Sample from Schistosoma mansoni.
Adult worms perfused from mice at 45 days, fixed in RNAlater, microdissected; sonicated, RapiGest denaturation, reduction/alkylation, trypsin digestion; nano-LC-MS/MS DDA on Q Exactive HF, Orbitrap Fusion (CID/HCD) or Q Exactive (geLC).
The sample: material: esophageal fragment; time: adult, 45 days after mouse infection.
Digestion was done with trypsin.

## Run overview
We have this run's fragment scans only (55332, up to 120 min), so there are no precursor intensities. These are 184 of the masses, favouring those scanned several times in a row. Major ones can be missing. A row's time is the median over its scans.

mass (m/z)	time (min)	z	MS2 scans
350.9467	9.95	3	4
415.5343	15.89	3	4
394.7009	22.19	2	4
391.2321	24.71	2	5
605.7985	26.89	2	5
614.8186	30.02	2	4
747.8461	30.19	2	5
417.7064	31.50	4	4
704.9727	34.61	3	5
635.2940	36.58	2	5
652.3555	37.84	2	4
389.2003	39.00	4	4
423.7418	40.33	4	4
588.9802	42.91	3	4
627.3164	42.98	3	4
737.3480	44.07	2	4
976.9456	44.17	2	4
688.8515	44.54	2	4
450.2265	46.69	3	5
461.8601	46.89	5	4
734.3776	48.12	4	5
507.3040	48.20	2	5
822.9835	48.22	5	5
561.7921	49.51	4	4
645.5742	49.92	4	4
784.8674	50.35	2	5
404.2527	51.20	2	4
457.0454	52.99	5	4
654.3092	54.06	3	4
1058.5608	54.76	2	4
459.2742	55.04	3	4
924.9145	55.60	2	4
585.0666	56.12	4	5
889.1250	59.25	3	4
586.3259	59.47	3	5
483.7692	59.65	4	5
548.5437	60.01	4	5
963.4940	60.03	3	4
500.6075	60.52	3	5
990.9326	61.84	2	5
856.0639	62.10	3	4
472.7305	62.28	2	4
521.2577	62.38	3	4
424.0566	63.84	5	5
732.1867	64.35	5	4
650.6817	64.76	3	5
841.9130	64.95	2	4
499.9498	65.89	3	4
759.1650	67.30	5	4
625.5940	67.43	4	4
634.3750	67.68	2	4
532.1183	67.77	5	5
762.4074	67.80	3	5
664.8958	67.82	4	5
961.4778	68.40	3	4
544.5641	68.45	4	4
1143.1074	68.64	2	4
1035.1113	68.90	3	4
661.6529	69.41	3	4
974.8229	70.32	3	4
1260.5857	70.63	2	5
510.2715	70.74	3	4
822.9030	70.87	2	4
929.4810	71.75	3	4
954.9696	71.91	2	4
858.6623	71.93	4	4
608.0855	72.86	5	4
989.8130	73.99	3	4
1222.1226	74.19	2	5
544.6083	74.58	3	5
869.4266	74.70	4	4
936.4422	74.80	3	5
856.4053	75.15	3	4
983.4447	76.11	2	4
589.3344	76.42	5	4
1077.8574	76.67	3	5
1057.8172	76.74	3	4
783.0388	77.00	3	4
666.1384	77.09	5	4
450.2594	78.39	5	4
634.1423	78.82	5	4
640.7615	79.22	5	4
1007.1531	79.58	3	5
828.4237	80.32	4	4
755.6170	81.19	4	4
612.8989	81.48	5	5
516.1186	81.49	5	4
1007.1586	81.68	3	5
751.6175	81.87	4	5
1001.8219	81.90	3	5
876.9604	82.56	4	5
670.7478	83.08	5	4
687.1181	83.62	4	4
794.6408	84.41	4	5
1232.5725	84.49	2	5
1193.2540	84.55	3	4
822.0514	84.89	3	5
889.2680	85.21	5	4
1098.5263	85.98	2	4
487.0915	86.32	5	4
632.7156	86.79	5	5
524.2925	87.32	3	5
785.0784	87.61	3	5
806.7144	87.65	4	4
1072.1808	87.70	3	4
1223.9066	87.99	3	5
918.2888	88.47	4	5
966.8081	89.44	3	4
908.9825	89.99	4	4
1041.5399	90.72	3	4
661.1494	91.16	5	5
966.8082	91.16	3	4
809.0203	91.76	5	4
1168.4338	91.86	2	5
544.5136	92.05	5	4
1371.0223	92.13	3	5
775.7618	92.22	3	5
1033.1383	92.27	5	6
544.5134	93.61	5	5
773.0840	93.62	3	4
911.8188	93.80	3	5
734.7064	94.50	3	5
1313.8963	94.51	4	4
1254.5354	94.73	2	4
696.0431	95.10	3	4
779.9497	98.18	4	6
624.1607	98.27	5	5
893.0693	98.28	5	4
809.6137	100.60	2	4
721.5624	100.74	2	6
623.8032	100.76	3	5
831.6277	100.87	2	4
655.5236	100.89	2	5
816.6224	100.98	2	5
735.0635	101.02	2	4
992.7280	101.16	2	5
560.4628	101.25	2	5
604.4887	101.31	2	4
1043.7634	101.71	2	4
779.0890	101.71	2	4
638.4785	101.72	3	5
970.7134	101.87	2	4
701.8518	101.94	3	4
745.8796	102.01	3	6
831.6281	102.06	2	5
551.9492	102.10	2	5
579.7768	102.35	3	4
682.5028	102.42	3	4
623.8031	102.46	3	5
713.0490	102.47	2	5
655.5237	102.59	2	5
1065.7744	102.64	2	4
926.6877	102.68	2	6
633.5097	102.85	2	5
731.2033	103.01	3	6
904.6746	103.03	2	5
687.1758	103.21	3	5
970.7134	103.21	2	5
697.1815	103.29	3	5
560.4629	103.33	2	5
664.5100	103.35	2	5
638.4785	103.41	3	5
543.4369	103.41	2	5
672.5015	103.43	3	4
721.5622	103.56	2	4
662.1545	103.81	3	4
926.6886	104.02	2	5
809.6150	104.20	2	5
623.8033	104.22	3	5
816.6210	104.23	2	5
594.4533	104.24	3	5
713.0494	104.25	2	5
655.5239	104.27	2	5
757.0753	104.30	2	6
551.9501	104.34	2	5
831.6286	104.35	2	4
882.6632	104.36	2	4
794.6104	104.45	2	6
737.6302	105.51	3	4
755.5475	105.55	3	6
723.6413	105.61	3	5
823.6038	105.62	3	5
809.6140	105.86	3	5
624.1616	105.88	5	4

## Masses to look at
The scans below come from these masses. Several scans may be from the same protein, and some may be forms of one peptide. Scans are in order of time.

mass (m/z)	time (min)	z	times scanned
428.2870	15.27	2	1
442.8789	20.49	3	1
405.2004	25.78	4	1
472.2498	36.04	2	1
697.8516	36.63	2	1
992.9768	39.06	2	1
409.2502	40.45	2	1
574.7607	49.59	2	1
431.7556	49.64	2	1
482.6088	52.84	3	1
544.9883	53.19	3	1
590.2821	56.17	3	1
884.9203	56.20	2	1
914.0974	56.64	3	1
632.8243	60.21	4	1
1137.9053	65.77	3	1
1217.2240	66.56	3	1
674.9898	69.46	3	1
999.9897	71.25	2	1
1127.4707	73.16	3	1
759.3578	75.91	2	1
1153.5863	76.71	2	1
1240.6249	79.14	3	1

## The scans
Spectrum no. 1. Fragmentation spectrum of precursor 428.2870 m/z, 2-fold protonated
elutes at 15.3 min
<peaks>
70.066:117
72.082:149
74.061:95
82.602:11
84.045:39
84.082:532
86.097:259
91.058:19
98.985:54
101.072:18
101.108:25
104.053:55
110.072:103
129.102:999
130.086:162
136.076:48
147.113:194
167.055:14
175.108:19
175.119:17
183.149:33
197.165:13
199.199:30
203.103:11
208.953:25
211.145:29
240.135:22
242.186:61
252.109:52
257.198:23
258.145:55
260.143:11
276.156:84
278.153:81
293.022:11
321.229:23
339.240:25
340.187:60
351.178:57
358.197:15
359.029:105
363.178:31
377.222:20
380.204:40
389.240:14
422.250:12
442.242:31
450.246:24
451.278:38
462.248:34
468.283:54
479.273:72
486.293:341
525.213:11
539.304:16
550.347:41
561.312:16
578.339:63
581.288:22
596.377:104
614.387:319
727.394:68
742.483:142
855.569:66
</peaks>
Rank 1: LKKPIEK
Confidence: secure, 99%
Lower-ranked matches: -
Source protein: Large ribosomal subunit protein eL14 (Q15ER7)
Assigned peaks: 70.066 -> immonium P; 84.045 -> immonium E-H2O; 84.082 -> immonium K-NH3; 86.097 -> immonium L/I; 101.108 -> immonium K; 129.102 -> y1-H2O; 130.086 -> y1-NH3; 147.113 -> y1; 242.186 -> b2; 258.145 -> y2-H2O; 276.156 -> y2; 339.240 -> internal KPI; 340.187 -> internal PIE; 389.240 -> y3; 468.283 -> y4-H2O; 486.293 -> y4; 596.377 -> y5-H2O; 614.387 -> y5; 742.483 -> y6; 855.569 -> prec

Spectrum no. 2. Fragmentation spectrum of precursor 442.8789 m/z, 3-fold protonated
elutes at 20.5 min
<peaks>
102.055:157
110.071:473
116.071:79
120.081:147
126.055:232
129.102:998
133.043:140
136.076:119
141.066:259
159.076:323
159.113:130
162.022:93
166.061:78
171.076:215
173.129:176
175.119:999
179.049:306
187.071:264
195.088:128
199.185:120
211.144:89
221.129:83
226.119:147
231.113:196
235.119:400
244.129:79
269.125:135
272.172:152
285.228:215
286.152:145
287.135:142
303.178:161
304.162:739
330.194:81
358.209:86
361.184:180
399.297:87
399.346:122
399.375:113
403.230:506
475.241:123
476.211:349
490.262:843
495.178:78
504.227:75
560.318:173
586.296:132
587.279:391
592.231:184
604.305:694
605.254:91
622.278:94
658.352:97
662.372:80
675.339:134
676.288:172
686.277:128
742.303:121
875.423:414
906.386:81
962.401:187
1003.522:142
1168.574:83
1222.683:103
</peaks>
Rank 1: LPHGC[+57.0215]GTNSVER
Confidence: secure, 99%
Lower-ranked matches: -
Source protein: Large ribosomal subunit protein eL14 (Q15ER7)
Assigned peaks: 102.055 -> immonium E; 110.071 -> immonium H; 133.043 -> immonium C(cam); 175.119 -> y1; 211.144 -> b2; 286.152 -> y2-H2O; 287.135 -> y2-NH3; 304.162 -> y2; 330.194 -> b3-H2O; 403.230 -> y3; 490.262 -> y4; 586.296 -> y5-H2O; 587.279 -> y5-NH3; 604.305 -> y5; 622.278 -> b6; 906.386 -> b9-H2O; 962.401 -> y9-NH3

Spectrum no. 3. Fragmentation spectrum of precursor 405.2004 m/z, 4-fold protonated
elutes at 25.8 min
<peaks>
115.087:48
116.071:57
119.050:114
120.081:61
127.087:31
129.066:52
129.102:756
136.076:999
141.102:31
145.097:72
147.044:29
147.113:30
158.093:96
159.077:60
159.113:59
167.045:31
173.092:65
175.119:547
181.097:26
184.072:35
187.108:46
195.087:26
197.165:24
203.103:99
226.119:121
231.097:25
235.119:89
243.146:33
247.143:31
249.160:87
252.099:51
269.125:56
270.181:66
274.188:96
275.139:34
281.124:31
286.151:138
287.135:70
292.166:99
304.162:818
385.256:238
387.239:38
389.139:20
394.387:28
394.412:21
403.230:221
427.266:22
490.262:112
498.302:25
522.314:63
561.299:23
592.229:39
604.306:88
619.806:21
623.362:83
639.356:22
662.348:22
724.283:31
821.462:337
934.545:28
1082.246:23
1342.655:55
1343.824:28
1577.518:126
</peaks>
Compared with scan 2, this peptide measures about 291.16 Da heavier. Shared peaks include that scan's y1, y2, y3, y4 and y5.
Rank 1: YKLPHGC[+57.0215]GTNSVER
Confidence: secure, 99%
Lower-ranked matches: -
Source protein: Large ribosomal subunit protein eL14 (Q15ER7)
Assigned peaks: 136.076 -> immonium Y; 158.093 -> y1-NH3; 159.077 -> internal GT; 159.113 -> internal SV-CO; 175.119 -> y1; 187.108 -> internal SV; 195.087 -> internal HG; 235.119 -> internal PH; 275.139 -> b2-NH3; 286.151 -> y2-H2O; 287.135 -> y2-NH3; 292.166 -> b2; 304.162 -> y2; 387.239 -> b3-H2O; 403.230 -> y3; 490.262 -> y4; 604.306 -> y5; 639.356 -> b5
Another precursor seems to contribute: ATEAANKLPTTHPIR, charge 4, m/z 405.73; its peaks: 173.092 -> b2; 385.256 -> y3; 522.314 -> y4; 623.362 -> y5; 821.462 -> y7; 934.545 -> y8

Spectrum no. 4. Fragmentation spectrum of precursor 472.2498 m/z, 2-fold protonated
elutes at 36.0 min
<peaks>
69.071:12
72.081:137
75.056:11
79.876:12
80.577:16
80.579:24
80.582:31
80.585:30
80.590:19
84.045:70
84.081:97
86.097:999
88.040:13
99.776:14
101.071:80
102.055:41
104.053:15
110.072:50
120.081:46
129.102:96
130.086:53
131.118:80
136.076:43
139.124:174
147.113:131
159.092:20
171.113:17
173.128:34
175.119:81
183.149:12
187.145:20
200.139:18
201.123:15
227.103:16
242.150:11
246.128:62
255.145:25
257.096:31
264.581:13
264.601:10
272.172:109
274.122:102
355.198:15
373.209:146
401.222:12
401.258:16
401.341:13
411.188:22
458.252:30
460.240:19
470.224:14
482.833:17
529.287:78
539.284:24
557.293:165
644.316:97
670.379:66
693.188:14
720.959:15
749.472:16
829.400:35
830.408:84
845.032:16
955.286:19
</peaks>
Rank 1: IC[+57.0215]LPSPEK
Confidence: secure, 99%
Lower-ranked matches: -
Source protein: Putative carboxypeptidase regulatory region-containing (A0A3Q0KNW9)
Assigned peaks: 84.045 -> immonium E-H2O; 84.081 -> immonium K-NH3; 86.097 -> immonium L/I; 102.055 -> immonium E; 129.102 -> y1-H2O; 130.086 -> y1-NH3; 147.113 -> y1; 227.103 -> internal PE; 246.128 -> a2; 274.122 -> b2; 355.198 -> y3-H2O; 373.209 -> y3; 411.188 -> internal PSPE; 460.240 -> y4; 539.284 -> y5-H2O; 557.293 -> y5; 670.379 -> y6; 830.408 -> y7

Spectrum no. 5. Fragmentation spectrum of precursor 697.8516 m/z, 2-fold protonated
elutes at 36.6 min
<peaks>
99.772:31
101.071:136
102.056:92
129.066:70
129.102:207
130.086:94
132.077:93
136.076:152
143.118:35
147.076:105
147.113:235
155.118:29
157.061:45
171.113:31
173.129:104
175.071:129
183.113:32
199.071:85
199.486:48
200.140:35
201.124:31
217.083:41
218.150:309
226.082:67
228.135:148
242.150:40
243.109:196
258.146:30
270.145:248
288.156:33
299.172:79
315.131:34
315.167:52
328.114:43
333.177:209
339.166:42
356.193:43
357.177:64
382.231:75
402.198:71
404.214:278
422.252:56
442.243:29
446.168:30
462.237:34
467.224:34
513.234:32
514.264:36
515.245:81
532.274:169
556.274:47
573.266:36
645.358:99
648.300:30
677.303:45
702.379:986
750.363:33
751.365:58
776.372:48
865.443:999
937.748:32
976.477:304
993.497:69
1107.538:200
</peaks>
Rank 1: SSLNQYGLQADAK
Confidence: secure, 99%
Lower-ranked matches: -
Source protein: B41 domain-containing protein (A0A3Q0KHF0)
Assigned peaks: 101.071 -> immonium Q; 129.102 -> y1-H2O; 130.086 -> y1-NH3; 136.076 -> immonium Y; 143.118 -> internal GL-CO; 147.076 -> a2; 147.113 -> y1; 157.061 -> b2-H2O; 171.113 -> internal GL; 175.071 -> b2; 200.140 -> y2-H2O; 201.124 -> y2-NH3; 218.150 -> y2; 228.135 -> internal LN; 242.150 -> internal LQ; 243.109 -> internal NQ; 270.145 -> b3-H2O; 288.156 -> b3; 299.172 -> internal GLQ; 315.131 -> internal QAD; 315.167 -> y3-H2O; 333.177 -> y3; 356.193 -> internal LNQ; 402.198 -> b4; 404.214 -> y4; 462.237 -> internal QYGL; 513.234 -> b5-NH3; 514.264 -> y5-H2O; 515.245 -> y5-NH3; 532.274 -> y5; 645.358 -> y6; 702.379 -> y7; 865.443 -> y8; 976.477 -> y9-NH3; 993.497 -> y9; 1107.538 -> y10

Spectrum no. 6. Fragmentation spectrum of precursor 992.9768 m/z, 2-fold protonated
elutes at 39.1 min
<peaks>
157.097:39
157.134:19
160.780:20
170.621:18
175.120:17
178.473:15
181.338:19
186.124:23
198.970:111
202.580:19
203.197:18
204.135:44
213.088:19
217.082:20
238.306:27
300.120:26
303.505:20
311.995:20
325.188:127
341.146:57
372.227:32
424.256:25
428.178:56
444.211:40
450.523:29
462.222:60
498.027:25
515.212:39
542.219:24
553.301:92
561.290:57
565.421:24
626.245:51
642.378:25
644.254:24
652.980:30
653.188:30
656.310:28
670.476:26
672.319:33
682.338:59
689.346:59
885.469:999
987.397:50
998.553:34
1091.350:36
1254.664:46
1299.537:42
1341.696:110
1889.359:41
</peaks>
Rank 1: SPDQSESGQAIPVQVEEGK
Confidence: secure, 99%
Lower-ranked matches: -
Source protein: Putative carboxypeptidase regulatory region-containing (A0A3Q0KNW9)
Assigned peaks: 157.097 -> a2; 186.124 -> y2-H2O; 204.135 -> y2; 213.088 -> internal PD; 217.082 -> internal SE; 300.120 -> b3; 325.188 -> internal PVQ; 341.146 -> internal PDQ; 424.256 -> internal PVQV; 428.178 -> b4; 444.211 -> y4-H2O; 462.222 -> y4; 515.212 -> b5; 553.301 -> internal PVQVE; 561.290 -> y5; 626.245 -> b6-H2O; 644.254 -> b6; 672.319 -> y6-NH3; 682.338 -> internal PVQVEE; 689.346 -> y6; 885.469 -> y8; 987.397 -> b10; 998.553 -> y9; 1254.664 -> y12; 1341.696 -> y13

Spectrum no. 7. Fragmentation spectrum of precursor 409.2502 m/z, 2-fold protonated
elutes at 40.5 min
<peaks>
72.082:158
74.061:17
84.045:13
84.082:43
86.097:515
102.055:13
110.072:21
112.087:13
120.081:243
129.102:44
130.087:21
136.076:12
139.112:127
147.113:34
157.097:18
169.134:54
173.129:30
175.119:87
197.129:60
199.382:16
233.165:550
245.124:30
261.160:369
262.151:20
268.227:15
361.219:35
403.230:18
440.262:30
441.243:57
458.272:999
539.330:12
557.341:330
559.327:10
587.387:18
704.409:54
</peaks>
Rank 1: LFVPVSR
Confidence: secure, 99%
Lower-ranked matches: -
Source protein: B41 domain-containing protein (A0A3Q0KHF0)
Assigned peaks: 72.082 -> immonium V; 86.097 -> immonium L/I; 112.087 -> immonium R-NH3; 120.081 -> immonium F; 169.134 -> internal VP-CO; 175.119 -> y1; 197.129 -> internal VP; 233.165 -> a2; 245.124 -> y2-NH3; 261.160 -> b2; 262.151 -> y2; 361.219 -> y3; 440.262 -> y4-H2O; 441.243 -> y4-NH3; 458.272 -> y4; 539.330 -> y5-H2O; 557.341 -> y5; 704.409 -> y6

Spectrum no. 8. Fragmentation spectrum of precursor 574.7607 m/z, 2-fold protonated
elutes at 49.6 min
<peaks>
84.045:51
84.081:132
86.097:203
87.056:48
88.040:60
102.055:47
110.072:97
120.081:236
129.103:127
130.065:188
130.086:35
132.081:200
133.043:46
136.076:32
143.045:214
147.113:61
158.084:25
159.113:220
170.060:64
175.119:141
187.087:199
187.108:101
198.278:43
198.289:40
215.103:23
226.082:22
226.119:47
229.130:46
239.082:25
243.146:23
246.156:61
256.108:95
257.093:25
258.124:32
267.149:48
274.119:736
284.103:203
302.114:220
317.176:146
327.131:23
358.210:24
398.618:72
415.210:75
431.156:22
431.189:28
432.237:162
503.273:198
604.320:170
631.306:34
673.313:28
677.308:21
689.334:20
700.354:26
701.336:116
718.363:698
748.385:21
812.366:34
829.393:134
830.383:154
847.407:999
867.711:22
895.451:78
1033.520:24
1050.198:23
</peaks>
Rank 1: DWENTAWAR
Confidence: secure, 99%
Lower-ranked matches: -
Source protein: Large ribosomal subunit protein eL14 (Q15ER7)
Assigned peaks: 84.045 -> immonium E-H2O; 87.056 -> immonium N; 88.040 -> a1; 102.055 -> immonium E; 175.119 -> y1; 229.130 -> y2-NH3; 246.156 -> y2; 258.124 -> internal AW; 274.119 -> a2; 284.103 -> b2-H2O; 302.114 -> b2; 415.210 -> y3-NH3; 431.156 -> b3; 432.237 -> y3; 503.273 -> y4; 604.320 -> y5; 700.354 -> y6-H2O; 701.336 -> y6-NH3; 718.363 -> y6; 829.393 -> y7-H2O; 830.383 -> y7-NH3; 847.407 -> y7

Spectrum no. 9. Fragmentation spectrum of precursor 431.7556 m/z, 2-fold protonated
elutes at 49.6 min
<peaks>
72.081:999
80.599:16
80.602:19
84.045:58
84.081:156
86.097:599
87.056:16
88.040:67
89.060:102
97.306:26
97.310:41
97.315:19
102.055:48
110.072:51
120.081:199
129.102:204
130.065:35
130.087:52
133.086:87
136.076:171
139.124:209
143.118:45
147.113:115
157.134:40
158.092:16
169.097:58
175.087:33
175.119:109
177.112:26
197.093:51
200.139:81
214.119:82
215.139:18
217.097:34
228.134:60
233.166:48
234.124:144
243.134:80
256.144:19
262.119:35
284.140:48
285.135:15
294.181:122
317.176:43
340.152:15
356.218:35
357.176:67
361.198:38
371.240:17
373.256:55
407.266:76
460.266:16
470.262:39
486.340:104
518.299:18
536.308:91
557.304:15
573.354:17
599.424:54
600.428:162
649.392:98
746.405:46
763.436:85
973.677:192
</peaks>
Rank 1: VNIELFK
Confidence: secure, 99%
Lower-ranked matches: -
Source protein: Putative carboxypeptidase regulatory region-containing (A0A3Q0KNW9)
Assigned peaks: 72.081 -> immonium V; 84.045 -> immonium E-H2O; 84.081 -> immonium K-NH3; 86.097 -> immonium L/I; 87.056 -> immonium N; 102.055 -> immonium E; 120.081 -> immonium F; 129.102 -> y1-H2O; 130.087 -> y1-NH3; 147.113 -> y1; 197.093 -> b2-NH3; 200.139 -> internal NI-CO; 214.119 -> b2; 215.139 -> internal IE-CO; 228.134 -> internal NI; 243.134 -> internal IE; 294.181 -> y2; 356.218 -> internal IEL; 357.176 -> internal NIE; 407.266 -> y3; 470.262 -> internal NIEL; 518.299 -> y4-H2O; 536.308 -> y4; 649.392 -> y5; 746.405 -> y6-NH3; 763.436 -> y6

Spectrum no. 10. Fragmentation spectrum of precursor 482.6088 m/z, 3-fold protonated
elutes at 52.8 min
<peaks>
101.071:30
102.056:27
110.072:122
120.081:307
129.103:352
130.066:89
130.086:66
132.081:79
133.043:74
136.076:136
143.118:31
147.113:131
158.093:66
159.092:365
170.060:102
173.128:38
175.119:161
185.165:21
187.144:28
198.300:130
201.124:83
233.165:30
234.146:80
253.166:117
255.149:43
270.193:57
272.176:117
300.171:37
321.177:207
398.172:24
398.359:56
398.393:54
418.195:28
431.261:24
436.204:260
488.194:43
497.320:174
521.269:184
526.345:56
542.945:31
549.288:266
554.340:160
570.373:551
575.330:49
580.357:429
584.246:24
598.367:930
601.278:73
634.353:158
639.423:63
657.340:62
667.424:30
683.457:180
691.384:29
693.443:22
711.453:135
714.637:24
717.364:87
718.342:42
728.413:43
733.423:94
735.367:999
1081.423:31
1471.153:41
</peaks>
Rank 1: IRLNTIWLDSSK
Confidence: secure, 99%
Lower-ranked matches: -
Source protein: B41 domain-containing protein (A0A3Q0KHF0)
Assigned peaks: 129.103 -> y1-H2O; 130.086 -> y1-NH3; 147.113 -> y1; 159.092 -> immonium W; 234.146 -> y2; 253.166 -> b2-NH3; 270.193 -> b2; 272.176 -> internal IW-CO; 300.171 -> internal IW; 321.177 -> y3; 418.195 -> y4-H2O; 436.204 -> y4; 497.320 -> b4; 549.288 -> y5; 570.373 -> a5; 580.357 -> b5-H2O; 598.367 -> b5; 683.457 -> a6; 693.443 -> b6-H2O; 711.453 -> b6; 717.364 -> y6-H2O; 718.342 -> y6-NH3; 735.367 -> y6
Another precursor seems to contribute: C[+57.0215]NAAAIIVITTSGR, charge 3, m/z 482.93; its peaks: 175.119 -> y1; 488.194 -> b5; 521.269 -> y5; 601.278 -> b6; 634.353 -> y6; 733.423 -> y7

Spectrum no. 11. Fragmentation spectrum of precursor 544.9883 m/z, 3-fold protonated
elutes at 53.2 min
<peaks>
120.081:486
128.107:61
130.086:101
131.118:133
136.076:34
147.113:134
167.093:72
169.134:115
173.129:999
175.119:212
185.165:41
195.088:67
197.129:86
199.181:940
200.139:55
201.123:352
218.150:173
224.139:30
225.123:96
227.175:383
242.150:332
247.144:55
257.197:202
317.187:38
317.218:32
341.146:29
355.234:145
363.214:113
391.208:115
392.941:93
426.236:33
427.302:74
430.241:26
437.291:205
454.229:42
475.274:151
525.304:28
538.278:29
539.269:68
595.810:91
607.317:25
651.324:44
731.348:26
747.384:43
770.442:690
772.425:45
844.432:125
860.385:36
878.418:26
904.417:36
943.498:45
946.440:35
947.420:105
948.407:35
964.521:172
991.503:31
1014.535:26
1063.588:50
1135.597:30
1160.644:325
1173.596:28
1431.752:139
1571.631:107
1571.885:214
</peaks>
Rank 1: LIVFPVGHPENIVAK
Confidence: secure, 99%
Lower-ranked matches: -
Source protein: Putative carboxypeptidase regulatory region-containing (A0A3Q0KNW9)
Assigned peaks: 120.081 -> immonium F; 130.086 -> y1-NH3; 147.113 -> y1; 167.093 -> internal GH-CO; 169.134 -> internal PV-CO; 195.088 -> internal GH; 197.129 -> internal PV; 199.181 -> a2; 200.139 -> y2-H2O; 201.123 -> y2-NH3; 218.150 -> y2; 227.175 -> b2; 247.144 -> internal VF; 317.218 -> y3; 341.146 -> internal PEN; 391.208 -> internal PVGH; 454.229 -> internal PENI; 770.442 -> y7; 964.521 -> y9; 1063.588 -> y10; 1160.644 -> y11

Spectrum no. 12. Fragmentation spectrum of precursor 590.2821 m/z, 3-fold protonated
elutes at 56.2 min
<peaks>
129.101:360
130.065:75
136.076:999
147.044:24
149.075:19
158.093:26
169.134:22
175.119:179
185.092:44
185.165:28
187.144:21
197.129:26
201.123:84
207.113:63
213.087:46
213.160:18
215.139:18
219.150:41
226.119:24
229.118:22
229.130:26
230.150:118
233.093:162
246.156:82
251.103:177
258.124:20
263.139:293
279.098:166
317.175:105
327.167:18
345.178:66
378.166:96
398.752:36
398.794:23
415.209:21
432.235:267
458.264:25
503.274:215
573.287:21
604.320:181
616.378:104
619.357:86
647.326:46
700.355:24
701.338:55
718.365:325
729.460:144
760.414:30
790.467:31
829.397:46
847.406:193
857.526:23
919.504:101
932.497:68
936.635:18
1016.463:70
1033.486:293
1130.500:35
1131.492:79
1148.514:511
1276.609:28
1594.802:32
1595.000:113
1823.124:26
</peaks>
Against scan 8, the neutral mass is about 620.32 Da heavier. Recurring here: scan 8's y1, y2, y3, y4, y5, y6 and y7.
Rank 1: YDITKDWENTAWAR
Confidence: secure, 99%
Lower-ranked matches: -
Source protein: Large ribosomal subunit protein eL14 (Q15ER7)
Assigned peaks: 136.076 -> immonium Y; 158.093 -> y1-NH3; 175.119 -> y1; 187.144 -> internal IT-CO; 197.129 -> internal IT-H2O; 201.123 -> internal DI-CO; 215.139 -> internal IT; 229.118 -> internal DI; 229.130 -> y2-NH3; 230.150 -> internal TK; 246.156 -> y2; 251.103 -> a2; 258.124 -> internal AW; 279.098 -> b2; 327.167 -> internal TKD-H2O; 345.178 -> internal TKD; 415.209 -> y3-NH3; 432.235 -> y3; 458.264 -> internal DITK; 503.274 -> y4; 604.320 -> y5; 700.355 -> y6-H2O; 701.338 -> y6-NH3; 718.365 -> y6; 829.397 -> y7-H2O; 847.406 -> y7; 1016.463 -> y8-NH3; 1033.486 -> y8; 1130.500 -> y9-H2O; 1131.492 -> y9-NH3; 1148.514 -> y9; 1276.609 -> y10

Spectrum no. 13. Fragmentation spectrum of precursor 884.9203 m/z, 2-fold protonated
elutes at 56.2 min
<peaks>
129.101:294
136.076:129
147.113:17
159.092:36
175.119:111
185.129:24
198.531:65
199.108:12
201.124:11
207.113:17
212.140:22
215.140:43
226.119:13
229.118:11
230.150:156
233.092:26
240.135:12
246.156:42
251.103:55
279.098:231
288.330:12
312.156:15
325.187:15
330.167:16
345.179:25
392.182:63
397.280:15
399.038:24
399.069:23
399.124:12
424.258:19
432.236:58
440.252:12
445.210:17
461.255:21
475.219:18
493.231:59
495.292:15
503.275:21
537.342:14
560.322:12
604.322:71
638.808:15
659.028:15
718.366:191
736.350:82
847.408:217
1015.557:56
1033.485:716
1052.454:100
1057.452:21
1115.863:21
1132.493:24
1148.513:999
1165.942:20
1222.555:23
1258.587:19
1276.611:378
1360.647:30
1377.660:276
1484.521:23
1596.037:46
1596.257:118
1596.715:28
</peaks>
The same neutral mass as scan 12, in a different charge state and at about the same time. Recurring here: scan 12's y3, y4, y5, y6, y7, y8, y9 and y10.
Rank 1: YDITKDWENTAWAR
Confidence: secure, 99%
Lower-ranked matches: -
Source protein: Large ribosomal subunit protein eL14 (Q15ER7)
Assigned peaks: 136.076 -> immonium Y; 159.092 -> immonium W; 175.119 -> y1; 201.124 -> internal DI-CO; 212.140 -> internal TK-H2O; 215.140 -> internal IT; 229.118 -> internal DI; 230.150 -> internal TK; 246.156 -> y2; 251.103 -> a2; 279.098 -> b2; 312.156 -> internal DIT-H2O; 330.167 -> internal DIT; 345.179 -> internal TKD; 392.182 -> b3; 432.236 -> y3; 475.219 -> b4-H2O; 493.231 -> b4; 503.275 -> y4; 604.322 -> y5; 638.808 -> y10++; 718.366 -> y6; 736.350 -> b6; 847.408 -> y7; 1033.485 -> y8; 1148.513 -> y9; 1258.587 -> y10-H2O; 1276.611 -> y10; 1377.660 -> y11

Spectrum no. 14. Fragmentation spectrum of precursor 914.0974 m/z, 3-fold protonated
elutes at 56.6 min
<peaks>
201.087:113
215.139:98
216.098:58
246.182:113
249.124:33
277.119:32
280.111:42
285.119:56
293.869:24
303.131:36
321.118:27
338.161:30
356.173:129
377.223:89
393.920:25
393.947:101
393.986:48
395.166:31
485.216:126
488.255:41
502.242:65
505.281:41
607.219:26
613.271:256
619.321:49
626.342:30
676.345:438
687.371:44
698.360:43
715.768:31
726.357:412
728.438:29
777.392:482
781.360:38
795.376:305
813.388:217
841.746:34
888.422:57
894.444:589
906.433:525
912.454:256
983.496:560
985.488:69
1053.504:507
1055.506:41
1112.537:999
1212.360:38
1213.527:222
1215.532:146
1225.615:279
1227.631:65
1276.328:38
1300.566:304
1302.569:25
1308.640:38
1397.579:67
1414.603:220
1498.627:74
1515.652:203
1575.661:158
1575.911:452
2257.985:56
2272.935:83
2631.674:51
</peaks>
Rank 1: AFHEQLSVAEITNSC[+57.0215]FETGNQMVK
Confidence: secure, 99%
Lower-ranked matches: -
Source protein: Tubulin alpha chain (Q26444)
Assigned peaks: 201.087 -> internal AE; 215.139 -> internal IT; 216.098 -> internal TN; 246.182 -> y2; 249.124 -> internal FE-CO; 277.119 -> internal FE; 285.119 -> internal TNS-H2O; 303.131 -> internal TNS; 338.161 -> b3-H2O; 356.173 -> b3; 377.223 -> y3; 395.166 -> internal HEQ; 485.216 -> b4; 488.255 -> y4-NH3; 505.281 -> y4; 613.271 -> b5; 619.321 -> y5; 676.345 -> y6; 698.360 -> a6; 726.357 -> b6; 777.392 -> y7; 795.376 -> b7-H2O; 813.388 -> b7; 888.422 -> y8-H2O; 894.444 -> b8-H2O; 906.433 -> y8; 912.454 -> b8; 983.496 -> b9; 1053.504 -> y9; 1055.506 -> y19-H2O++; 1112.537 -> b10; 1213.527 -> y10; 1225.615 -> b11; 1300.566 -> y11; 1308.640 -> b12-H2O; 1397.579 -> y12-NH3; 1414.603 -> y12; 1498.627 -> y13-NH3; 1515.652 -> y13

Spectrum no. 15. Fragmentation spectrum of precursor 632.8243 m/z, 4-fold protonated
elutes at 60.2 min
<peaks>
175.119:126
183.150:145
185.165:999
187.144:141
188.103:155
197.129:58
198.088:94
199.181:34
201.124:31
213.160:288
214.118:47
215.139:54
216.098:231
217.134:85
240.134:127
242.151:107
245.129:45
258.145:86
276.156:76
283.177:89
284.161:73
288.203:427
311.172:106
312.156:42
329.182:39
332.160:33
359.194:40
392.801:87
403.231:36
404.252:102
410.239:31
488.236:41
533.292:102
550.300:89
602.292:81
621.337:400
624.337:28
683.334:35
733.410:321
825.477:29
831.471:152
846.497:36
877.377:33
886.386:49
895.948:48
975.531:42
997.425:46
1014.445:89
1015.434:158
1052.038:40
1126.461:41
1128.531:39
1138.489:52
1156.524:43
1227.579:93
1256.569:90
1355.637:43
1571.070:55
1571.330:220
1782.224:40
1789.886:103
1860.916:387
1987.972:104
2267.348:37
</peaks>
Rank 1: YSRPDSGNFNKVPFSPIAFDLR isolated at M+1
Confidence: probable, 90%
Lower-ranked matches: -
Source protein: B41 domain-containing protein (A0A3Q0KHF0)
Assigned peaks: 175.119 -> y1; 288.203 -> y2; 311.172 -> y5++; 332.160 -> internal PFS; 403.231 -> y3; 488.236 -> b13+++; 533.292 -> y9++; 550.300 -> y4; 621.337 -> y5; 683.334 -> b12++; 831.471 -> y7; 877.377 -> b8; 1052.038 -> y19-H2O++; 1138.489 -> b10

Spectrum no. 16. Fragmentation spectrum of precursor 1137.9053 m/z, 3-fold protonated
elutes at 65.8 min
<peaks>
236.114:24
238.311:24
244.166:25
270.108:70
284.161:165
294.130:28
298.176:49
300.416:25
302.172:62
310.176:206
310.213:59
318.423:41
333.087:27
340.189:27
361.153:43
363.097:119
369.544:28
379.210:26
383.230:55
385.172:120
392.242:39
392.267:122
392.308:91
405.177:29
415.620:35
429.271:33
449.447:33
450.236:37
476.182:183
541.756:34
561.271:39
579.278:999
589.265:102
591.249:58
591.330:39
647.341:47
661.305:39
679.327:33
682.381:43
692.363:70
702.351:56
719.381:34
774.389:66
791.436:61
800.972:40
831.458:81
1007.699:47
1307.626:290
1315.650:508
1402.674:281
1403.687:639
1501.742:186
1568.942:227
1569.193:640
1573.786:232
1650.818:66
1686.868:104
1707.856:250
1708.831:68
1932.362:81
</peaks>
Rank 1: ITITTSTSQQSVLTDANGFYQLNHVIPGDYK
Confidence: uncertain, 60%
Lower-ranked matches: -
Source protein: Putative carboxypeptidase regulatory region-containing (A0A3Q0KNW9), if the peptide is right
Assigned peaks: 270.108 -> internal PGD; 310.176 -> y2; 310.213 -> b3-H2O; 429.271 -> b4; 561.271 -> y5-H2O; 579.278 -> y5; 692.363 -> y6; 791.436 -> y7; 1650.818 -> y14
Another precursor seems to contribute: DSC[+57.0215]LILAVSPANSDLANSDALK, charge 2, m/z 1137.57; its peaks: 363.097 -> b3; 476.182 -> b4; 589.265 -> b5; 702.351 -> b6; 831.458 -> y8; 1315.650 -> y13; 1402.674 -> y14; 1501.742 -> y15

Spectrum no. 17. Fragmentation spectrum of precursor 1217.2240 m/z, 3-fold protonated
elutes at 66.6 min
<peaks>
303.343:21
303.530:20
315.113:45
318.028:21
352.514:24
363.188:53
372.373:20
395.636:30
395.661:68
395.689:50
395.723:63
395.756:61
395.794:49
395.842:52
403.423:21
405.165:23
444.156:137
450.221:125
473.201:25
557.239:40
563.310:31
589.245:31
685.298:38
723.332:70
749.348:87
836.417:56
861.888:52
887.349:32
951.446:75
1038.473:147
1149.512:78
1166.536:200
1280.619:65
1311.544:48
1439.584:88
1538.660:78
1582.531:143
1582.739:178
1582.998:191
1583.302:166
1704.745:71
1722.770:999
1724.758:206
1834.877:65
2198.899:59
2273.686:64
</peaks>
Rank 1: NKDDYLSNSDSAEVIYLPGC[+57.0215]EIQSDLC[+57.0215]ISSEK
Confidence: probable, 90%
Lower-ranked matches: -
Source protein: B41 domain-containing protein (A0A3Q0KHF0)
Assigned peaks: 315.113 -> internal PGC[+57.0215]; 363.188 -> y3; 444.156 -> internal PGC[+57.0215]E; 450.221 -> y4; 473.201 -> b4; 557.239 -> internal PGC[+57.0215]EI; 563.310 -> y5; 685.298 -> internal PGC[+57.0215]EIQ; 723.332 -> y6; 749.348 -> b6; 836.417 -> y7; 861.888 -> y15++; 951.446 -> y8; 1038.473 -> y9; 1149.512 -> y10-NH3; 1166.536 -> y10; 1439.584 -> b13; 1538.660 -> b14; 1704.745 -> y15-H2O; 1722.770 -> y15

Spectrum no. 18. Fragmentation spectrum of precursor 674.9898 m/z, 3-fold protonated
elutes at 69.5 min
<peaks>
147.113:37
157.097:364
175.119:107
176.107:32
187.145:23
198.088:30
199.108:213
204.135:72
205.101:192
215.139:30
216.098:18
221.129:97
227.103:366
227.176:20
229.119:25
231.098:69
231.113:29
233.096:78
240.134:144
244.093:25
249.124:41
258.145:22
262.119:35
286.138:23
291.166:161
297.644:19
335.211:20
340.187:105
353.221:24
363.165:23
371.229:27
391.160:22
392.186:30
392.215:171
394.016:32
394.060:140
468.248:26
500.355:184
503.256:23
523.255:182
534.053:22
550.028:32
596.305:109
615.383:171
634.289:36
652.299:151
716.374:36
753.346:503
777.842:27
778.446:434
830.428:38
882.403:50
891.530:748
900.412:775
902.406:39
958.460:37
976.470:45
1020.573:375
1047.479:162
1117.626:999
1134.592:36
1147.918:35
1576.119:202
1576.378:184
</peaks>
Rank 1: EKIDGAFNTFFTEMTSGK
Confidence: secure, 99%
Lower-ranked matches: -
Source protein: Tubulin alpha chain (Q26444)
Assigned peaks: 147.113 -> y1; 204.135 -> y2; 240.134 -> b2-H2O; 244.093 -> internal DGA; 258.145 -> b2; 286.138 -> internal IDG; 291.166 -> y3; 353.221 -> b3-H2O; 363.165 -> internal FNT; 371.229 -> b3; 391.160 -> internal DGAF; 392.215 -> y4; 468.248 -> b4-H2O; 523.255 -> y5; 596.305 -> b6-H2O; 634.289 -> y6-H2O; 652.299 -> y6; 753.346 -> y7; 882.403 -> y8-H2O; 900.412 -> y8; 958.460 -> b9-H2O; 976.470 -> b9; 1047.479 -> y9
Another precursor seems to contribute: TMPELYDLVLR, charge 2, m/z 675.36; its peaks: 175.119 -> y1; 233.096 -> b2; 500.355 -> y4; 615.383 -> y5; 778.446 -> y6; 891.530 -> y7; 1020.573 -> y8; 1117.626 -> y9

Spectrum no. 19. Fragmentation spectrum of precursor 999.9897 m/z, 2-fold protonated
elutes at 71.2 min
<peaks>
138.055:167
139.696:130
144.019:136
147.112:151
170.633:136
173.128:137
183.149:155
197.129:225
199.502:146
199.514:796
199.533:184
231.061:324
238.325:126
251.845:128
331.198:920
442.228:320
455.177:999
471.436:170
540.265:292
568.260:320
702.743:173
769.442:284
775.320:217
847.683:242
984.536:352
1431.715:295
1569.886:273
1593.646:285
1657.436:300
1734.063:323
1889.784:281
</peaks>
Rank 1: [-17.0265]-QIDDISC[+57.0215]SLTNPIVEPSK
Confidence: probable, 90%
Lower-ranked matches: -
Source protein: Putative carboxypeptidase regulatory region-containing (A0A3Q0KNW9)
Assigned peaks: 147.112 -> y1; 197.129 -> a2; 231.061 -> internal DD; 331.198 -> y3; 442.228 -> y4-H2O; 455.177 -> b4; 540.265 -> a5; 568.260 -> b5; 769.442 -> y7; 984.536 -> y9; 1431.715 -> y13

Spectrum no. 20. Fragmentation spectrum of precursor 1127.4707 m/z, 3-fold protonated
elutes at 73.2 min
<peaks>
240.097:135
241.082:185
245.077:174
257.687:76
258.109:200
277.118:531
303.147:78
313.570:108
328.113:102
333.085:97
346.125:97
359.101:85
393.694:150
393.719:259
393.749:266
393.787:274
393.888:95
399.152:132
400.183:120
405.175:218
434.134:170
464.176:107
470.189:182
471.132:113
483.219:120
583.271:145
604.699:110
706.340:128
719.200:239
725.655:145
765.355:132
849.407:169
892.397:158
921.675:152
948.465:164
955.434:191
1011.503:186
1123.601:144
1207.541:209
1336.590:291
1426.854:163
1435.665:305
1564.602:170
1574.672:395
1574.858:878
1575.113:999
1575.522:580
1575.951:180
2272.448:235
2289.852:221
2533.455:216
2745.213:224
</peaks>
Rank 1: EDTAALEKDYAEVGC[+57.0215]DTIMLDEDDEEQEF
Confidence: uncertain, 60%
Lower-ranked matches: -
Source protein: Tubulin alpha chain (Q26444), if the peptide is right
Assigned peaks: 245.077 -> b2; 277.118 -> y2-H2O; 328.113 -> b3-H2O; 333.085 -> internal GC[+57.0215]D; 346.125 -> b3; 399.152 -> b4-H2O; 405.175 -> y3-H2O; 434.134 -> internal GC[+57.0215]DT; 470.189 -> b5-H2O; 583.271 -> b6-H2O; 955.434 -> b9-H2O; 1207.541 -> b11; 1336.590 -> b12; 1435.665 -> b13

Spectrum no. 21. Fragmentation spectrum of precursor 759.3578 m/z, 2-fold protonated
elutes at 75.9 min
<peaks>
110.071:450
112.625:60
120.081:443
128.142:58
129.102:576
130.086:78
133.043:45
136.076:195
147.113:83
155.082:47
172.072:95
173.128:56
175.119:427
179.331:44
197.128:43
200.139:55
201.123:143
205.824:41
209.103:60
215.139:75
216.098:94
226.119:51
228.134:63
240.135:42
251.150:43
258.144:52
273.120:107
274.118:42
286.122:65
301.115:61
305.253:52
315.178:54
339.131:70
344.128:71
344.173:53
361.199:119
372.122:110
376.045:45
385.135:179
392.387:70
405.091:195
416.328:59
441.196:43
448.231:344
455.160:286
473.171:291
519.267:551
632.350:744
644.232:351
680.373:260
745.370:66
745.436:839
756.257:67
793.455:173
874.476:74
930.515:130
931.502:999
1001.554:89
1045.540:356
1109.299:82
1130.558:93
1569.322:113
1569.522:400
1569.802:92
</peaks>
Rank 1: C[+39.9949]DLTNGEILASWR
Confidence: favoured, 70%
Lower-ranked matches: -
Source protein: B41 domain-containing protein (A0A3Q0KHF0), if the peptide is right
Assigned peaks: 172.072 -> internal NG; 175.119 -> y1; 197.128 -> internal LT-H2O; 215.139 -> internal LT; 216.098 -> internal TN; 273.120 -> internal TNG; 274.118 -> internal SW; 301.115 -> internal NGE; 344.128 -> a3; 344.173 -> y2-NH3; 361.199 -> y2; 372.122 -> b3; 448.231 -> y3; 455.160 -> b4-H2O; 473.171 -> b4; 519.267 -> y4; 632.350 -> y5; 644.232 -> b6; 745.436 -> y6; 756.257 -> b7-NH3; 874.476 -> y7; 931.502 -> y8; 1045.540 -> y9

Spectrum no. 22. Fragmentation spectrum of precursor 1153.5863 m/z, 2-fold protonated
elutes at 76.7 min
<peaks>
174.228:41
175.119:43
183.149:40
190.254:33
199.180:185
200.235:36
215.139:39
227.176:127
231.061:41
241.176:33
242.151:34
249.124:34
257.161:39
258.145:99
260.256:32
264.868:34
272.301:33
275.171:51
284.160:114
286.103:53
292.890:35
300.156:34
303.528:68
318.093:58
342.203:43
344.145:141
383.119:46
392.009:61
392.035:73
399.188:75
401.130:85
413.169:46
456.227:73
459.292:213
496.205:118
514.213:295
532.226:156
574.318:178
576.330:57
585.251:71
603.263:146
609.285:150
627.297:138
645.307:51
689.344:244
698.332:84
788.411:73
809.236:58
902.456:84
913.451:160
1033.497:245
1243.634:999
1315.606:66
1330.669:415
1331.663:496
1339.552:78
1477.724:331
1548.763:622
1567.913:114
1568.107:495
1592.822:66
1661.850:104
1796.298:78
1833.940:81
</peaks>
Rank 1: ILDDSTLAFSPIMNVDDALQK
Confidence: secure, 99%
Lower-ranked matches: -
Source protein: B41 domain-containing protein (A0A3Q0KHF0)
Assigned peaks: 199.180 -> a2; 215.139 -> internal TL; 227.176 -> b2; 231.061 -> internal DD; 242.151 -> internal LQ; 257.161 -> y2-H2O; 258.145 -> y2-NH3; 275.171 -> y2; 300.156 -> internal DAL; 318.093 -> internal DDS; 342.203 -> b3; 344.145 -> internal LDD; 456.227 -> internal PIMN; 459.292 -> y4; 574.318 -> y5; 627.297 -> b6-H2O; 645.307 -> b6; 689.344 -> y6; 788.411 -> y7; 902.456 -> y8; 1033.497 -> y9; 1243.634 -> y11; 1330.669 -> y12; 1331.663 -> y12 M+1; 1477.724 -> y13; 1548.763 -> y14; 1661.850 -> y15

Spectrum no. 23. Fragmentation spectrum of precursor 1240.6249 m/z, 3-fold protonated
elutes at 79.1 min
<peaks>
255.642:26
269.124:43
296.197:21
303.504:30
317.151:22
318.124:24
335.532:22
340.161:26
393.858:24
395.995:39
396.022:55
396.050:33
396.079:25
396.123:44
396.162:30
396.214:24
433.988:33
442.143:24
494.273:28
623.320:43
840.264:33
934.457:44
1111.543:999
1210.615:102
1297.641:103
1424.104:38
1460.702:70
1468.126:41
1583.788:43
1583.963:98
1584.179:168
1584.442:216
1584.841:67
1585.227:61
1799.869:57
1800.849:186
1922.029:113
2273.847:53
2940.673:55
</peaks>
Rank 1: ISLFSETTGTLKDVTDVLPNGAYSVPLYDEGVYR
Confidence: uncertain, 60%
Lower-ranked matches: -
Source protein: Putative carboxypeptidase regulatory region-containing (A0A3Q0KNW9), if the peptide is right
Assigned peaks: 269.124 -> internal PNG; 296.197 -> b3-H2O; 340.161 -> internal PNGA; 494.273 -> y4; 623.320 -> y5; 1111.543 -> y9; 1210.615 -> y10; 1297.641 -> y11; 1460.702 -> y12; 1799.869 -> y16

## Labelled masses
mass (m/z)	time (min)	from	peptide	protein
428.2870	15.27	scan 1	LKKPIEK	Large ribosomal subunit protein eL14 (Q15ER7)
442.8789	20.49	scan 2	LPHGC[+57.0215]GTNSVER	Large ribosomal subunit protein eL14 (Q15ER7)
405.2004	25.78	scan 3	YKLPHGC[+57.0215]GTNSVER	Large ribosomal subunit protein eL14 (Q15ER7)
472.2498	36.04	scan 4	IC[+57.0215]LPSPEK	Putative carboxypeptidase regulatory region-containing (A0A3Q0KNW9)
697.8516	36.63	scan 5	SSLNQYGLQADAK	B41 domain-containing protein (A0A3Q0KHF0)
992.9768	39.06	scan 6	SPDQSESGQAIPVQVEEGK	Putative carboxypeptidase regulatory region-containing (A0A3Q0KNW9)
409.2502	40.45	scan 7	LFVPVSR	B41 domain-containing protein (A0A3Q0KHF0)
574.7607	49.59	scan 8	DWENTAWAR	Large ribosomal subunit protein eL14 (Q15ER7)
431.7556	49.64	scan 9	VNIELFK	Putative carboxypeptidase regulatory region-containing (A0A3Q0KNW9)
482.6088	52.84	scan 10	IRLNTIWLDSSK	B41 domain-containing protein (A0A3Q0KHF0)
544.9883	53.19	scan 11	LIVFPVGHPENIVAK	Putative carboxypeptidase regulatory region-containing (A0A3Q0KNW9)
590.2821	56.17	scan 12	YDITKDWENTAWAR	Large ribosomal subunit protein eL14 (Q15ER7)
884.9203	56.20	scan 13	YDITKDWENTAWAR	Large ribosomal subunit protein eL14 (Q15ER7)
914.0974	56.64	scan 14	AFHEQLSVAEITNSC[+57.0215]FETGNQMVK	Tubulin alpha chain (Q26444)
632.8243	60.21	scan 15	YSRPDSGNFNKVPFSPIAFDLR isolated at M+1	B41 domain-containing protein (A0A3Q0KHF0)
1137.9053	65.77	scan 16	ITITTSTSQQSVLTDANGFYQLNHVIPGDYK (uncertain)	Putative carboxypeptidase regulatory region-containing (A0A3Q0KNW9), if the peptide is right
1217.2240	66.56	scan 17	NKDDYLSNSDSAEVIYLPGC[+57.0215]EIQSDLC[+57.0215]ISSEK	B41 domain-containing protein (A0A3Q0KHF0)
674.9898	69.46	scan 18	EKIDGAFNTFFTEMTSGK	Tubulin alpha chain (Q26444)
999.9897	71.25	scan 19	[-17.0265]-QIDDISC[+57.0215]SLTNPIVEPSK	Putative carboxypeptidase regulatory region-containing (A0A3Q0KNW9)
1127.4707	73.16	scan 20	EDTAALEKDYAEVGC[+57.0215]DTIMLDEDDEEQEF (uncertain)	Tubulin alpha chain (Q26444), if the peptide is right
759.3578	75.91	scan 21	C[+39.9949]DLTNGEILASWR (uncertain)	B41 domain-containing protein (A0A3Q0KHF0), if the peptide is right
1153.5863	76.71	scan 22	ILDDSTLAFSPIMNVDDALQK	B41 domain-containing protein (A0A3Q0KHF0)
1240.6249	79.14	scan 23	ISLFSETTGTLKDVTDVLPNGAYSVPLYDEGVYR (uncertain)	Putative carboxypeptidase regulatory region-containing (A0A3Q0KNW9), if the peptide is right

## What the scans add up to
- Scans 1, 2, 3, 8, 12 and 13: 5 peptides of Large ribosomal subunit protein eL14 (Q15ER7). These scans cover residues 63-76, 81-94 and 129-135 of its 146 residues.
- Scans 4, 6, 9, 11 and 19: 5 peptides of Putative carboxypeptidase regulatory region-containing (A0A3Q0KNW9). These scans cover residues 686-693, 850-867, 907-913, 1095-1113 and 1287-1301 of its 1373 residues. Scans 16 and 23 may belong here too.
- Scans 5, 7, 10, 15, 17 and 22: 6 peptides of B41 domain-containing protein (A0A3Q0KHF0). These scans cover residues 89-101, 262-304, 317-328, 637-668 and 673-679 of its 1142 residues. Scan 21 may belong here too.
- Scans 14 and 18: 2 peptides of Tubulin alpha chain (Q26444). These scans cover residues 43-60 and 281-304 of its 451 residues. Scan 20 may belong here too.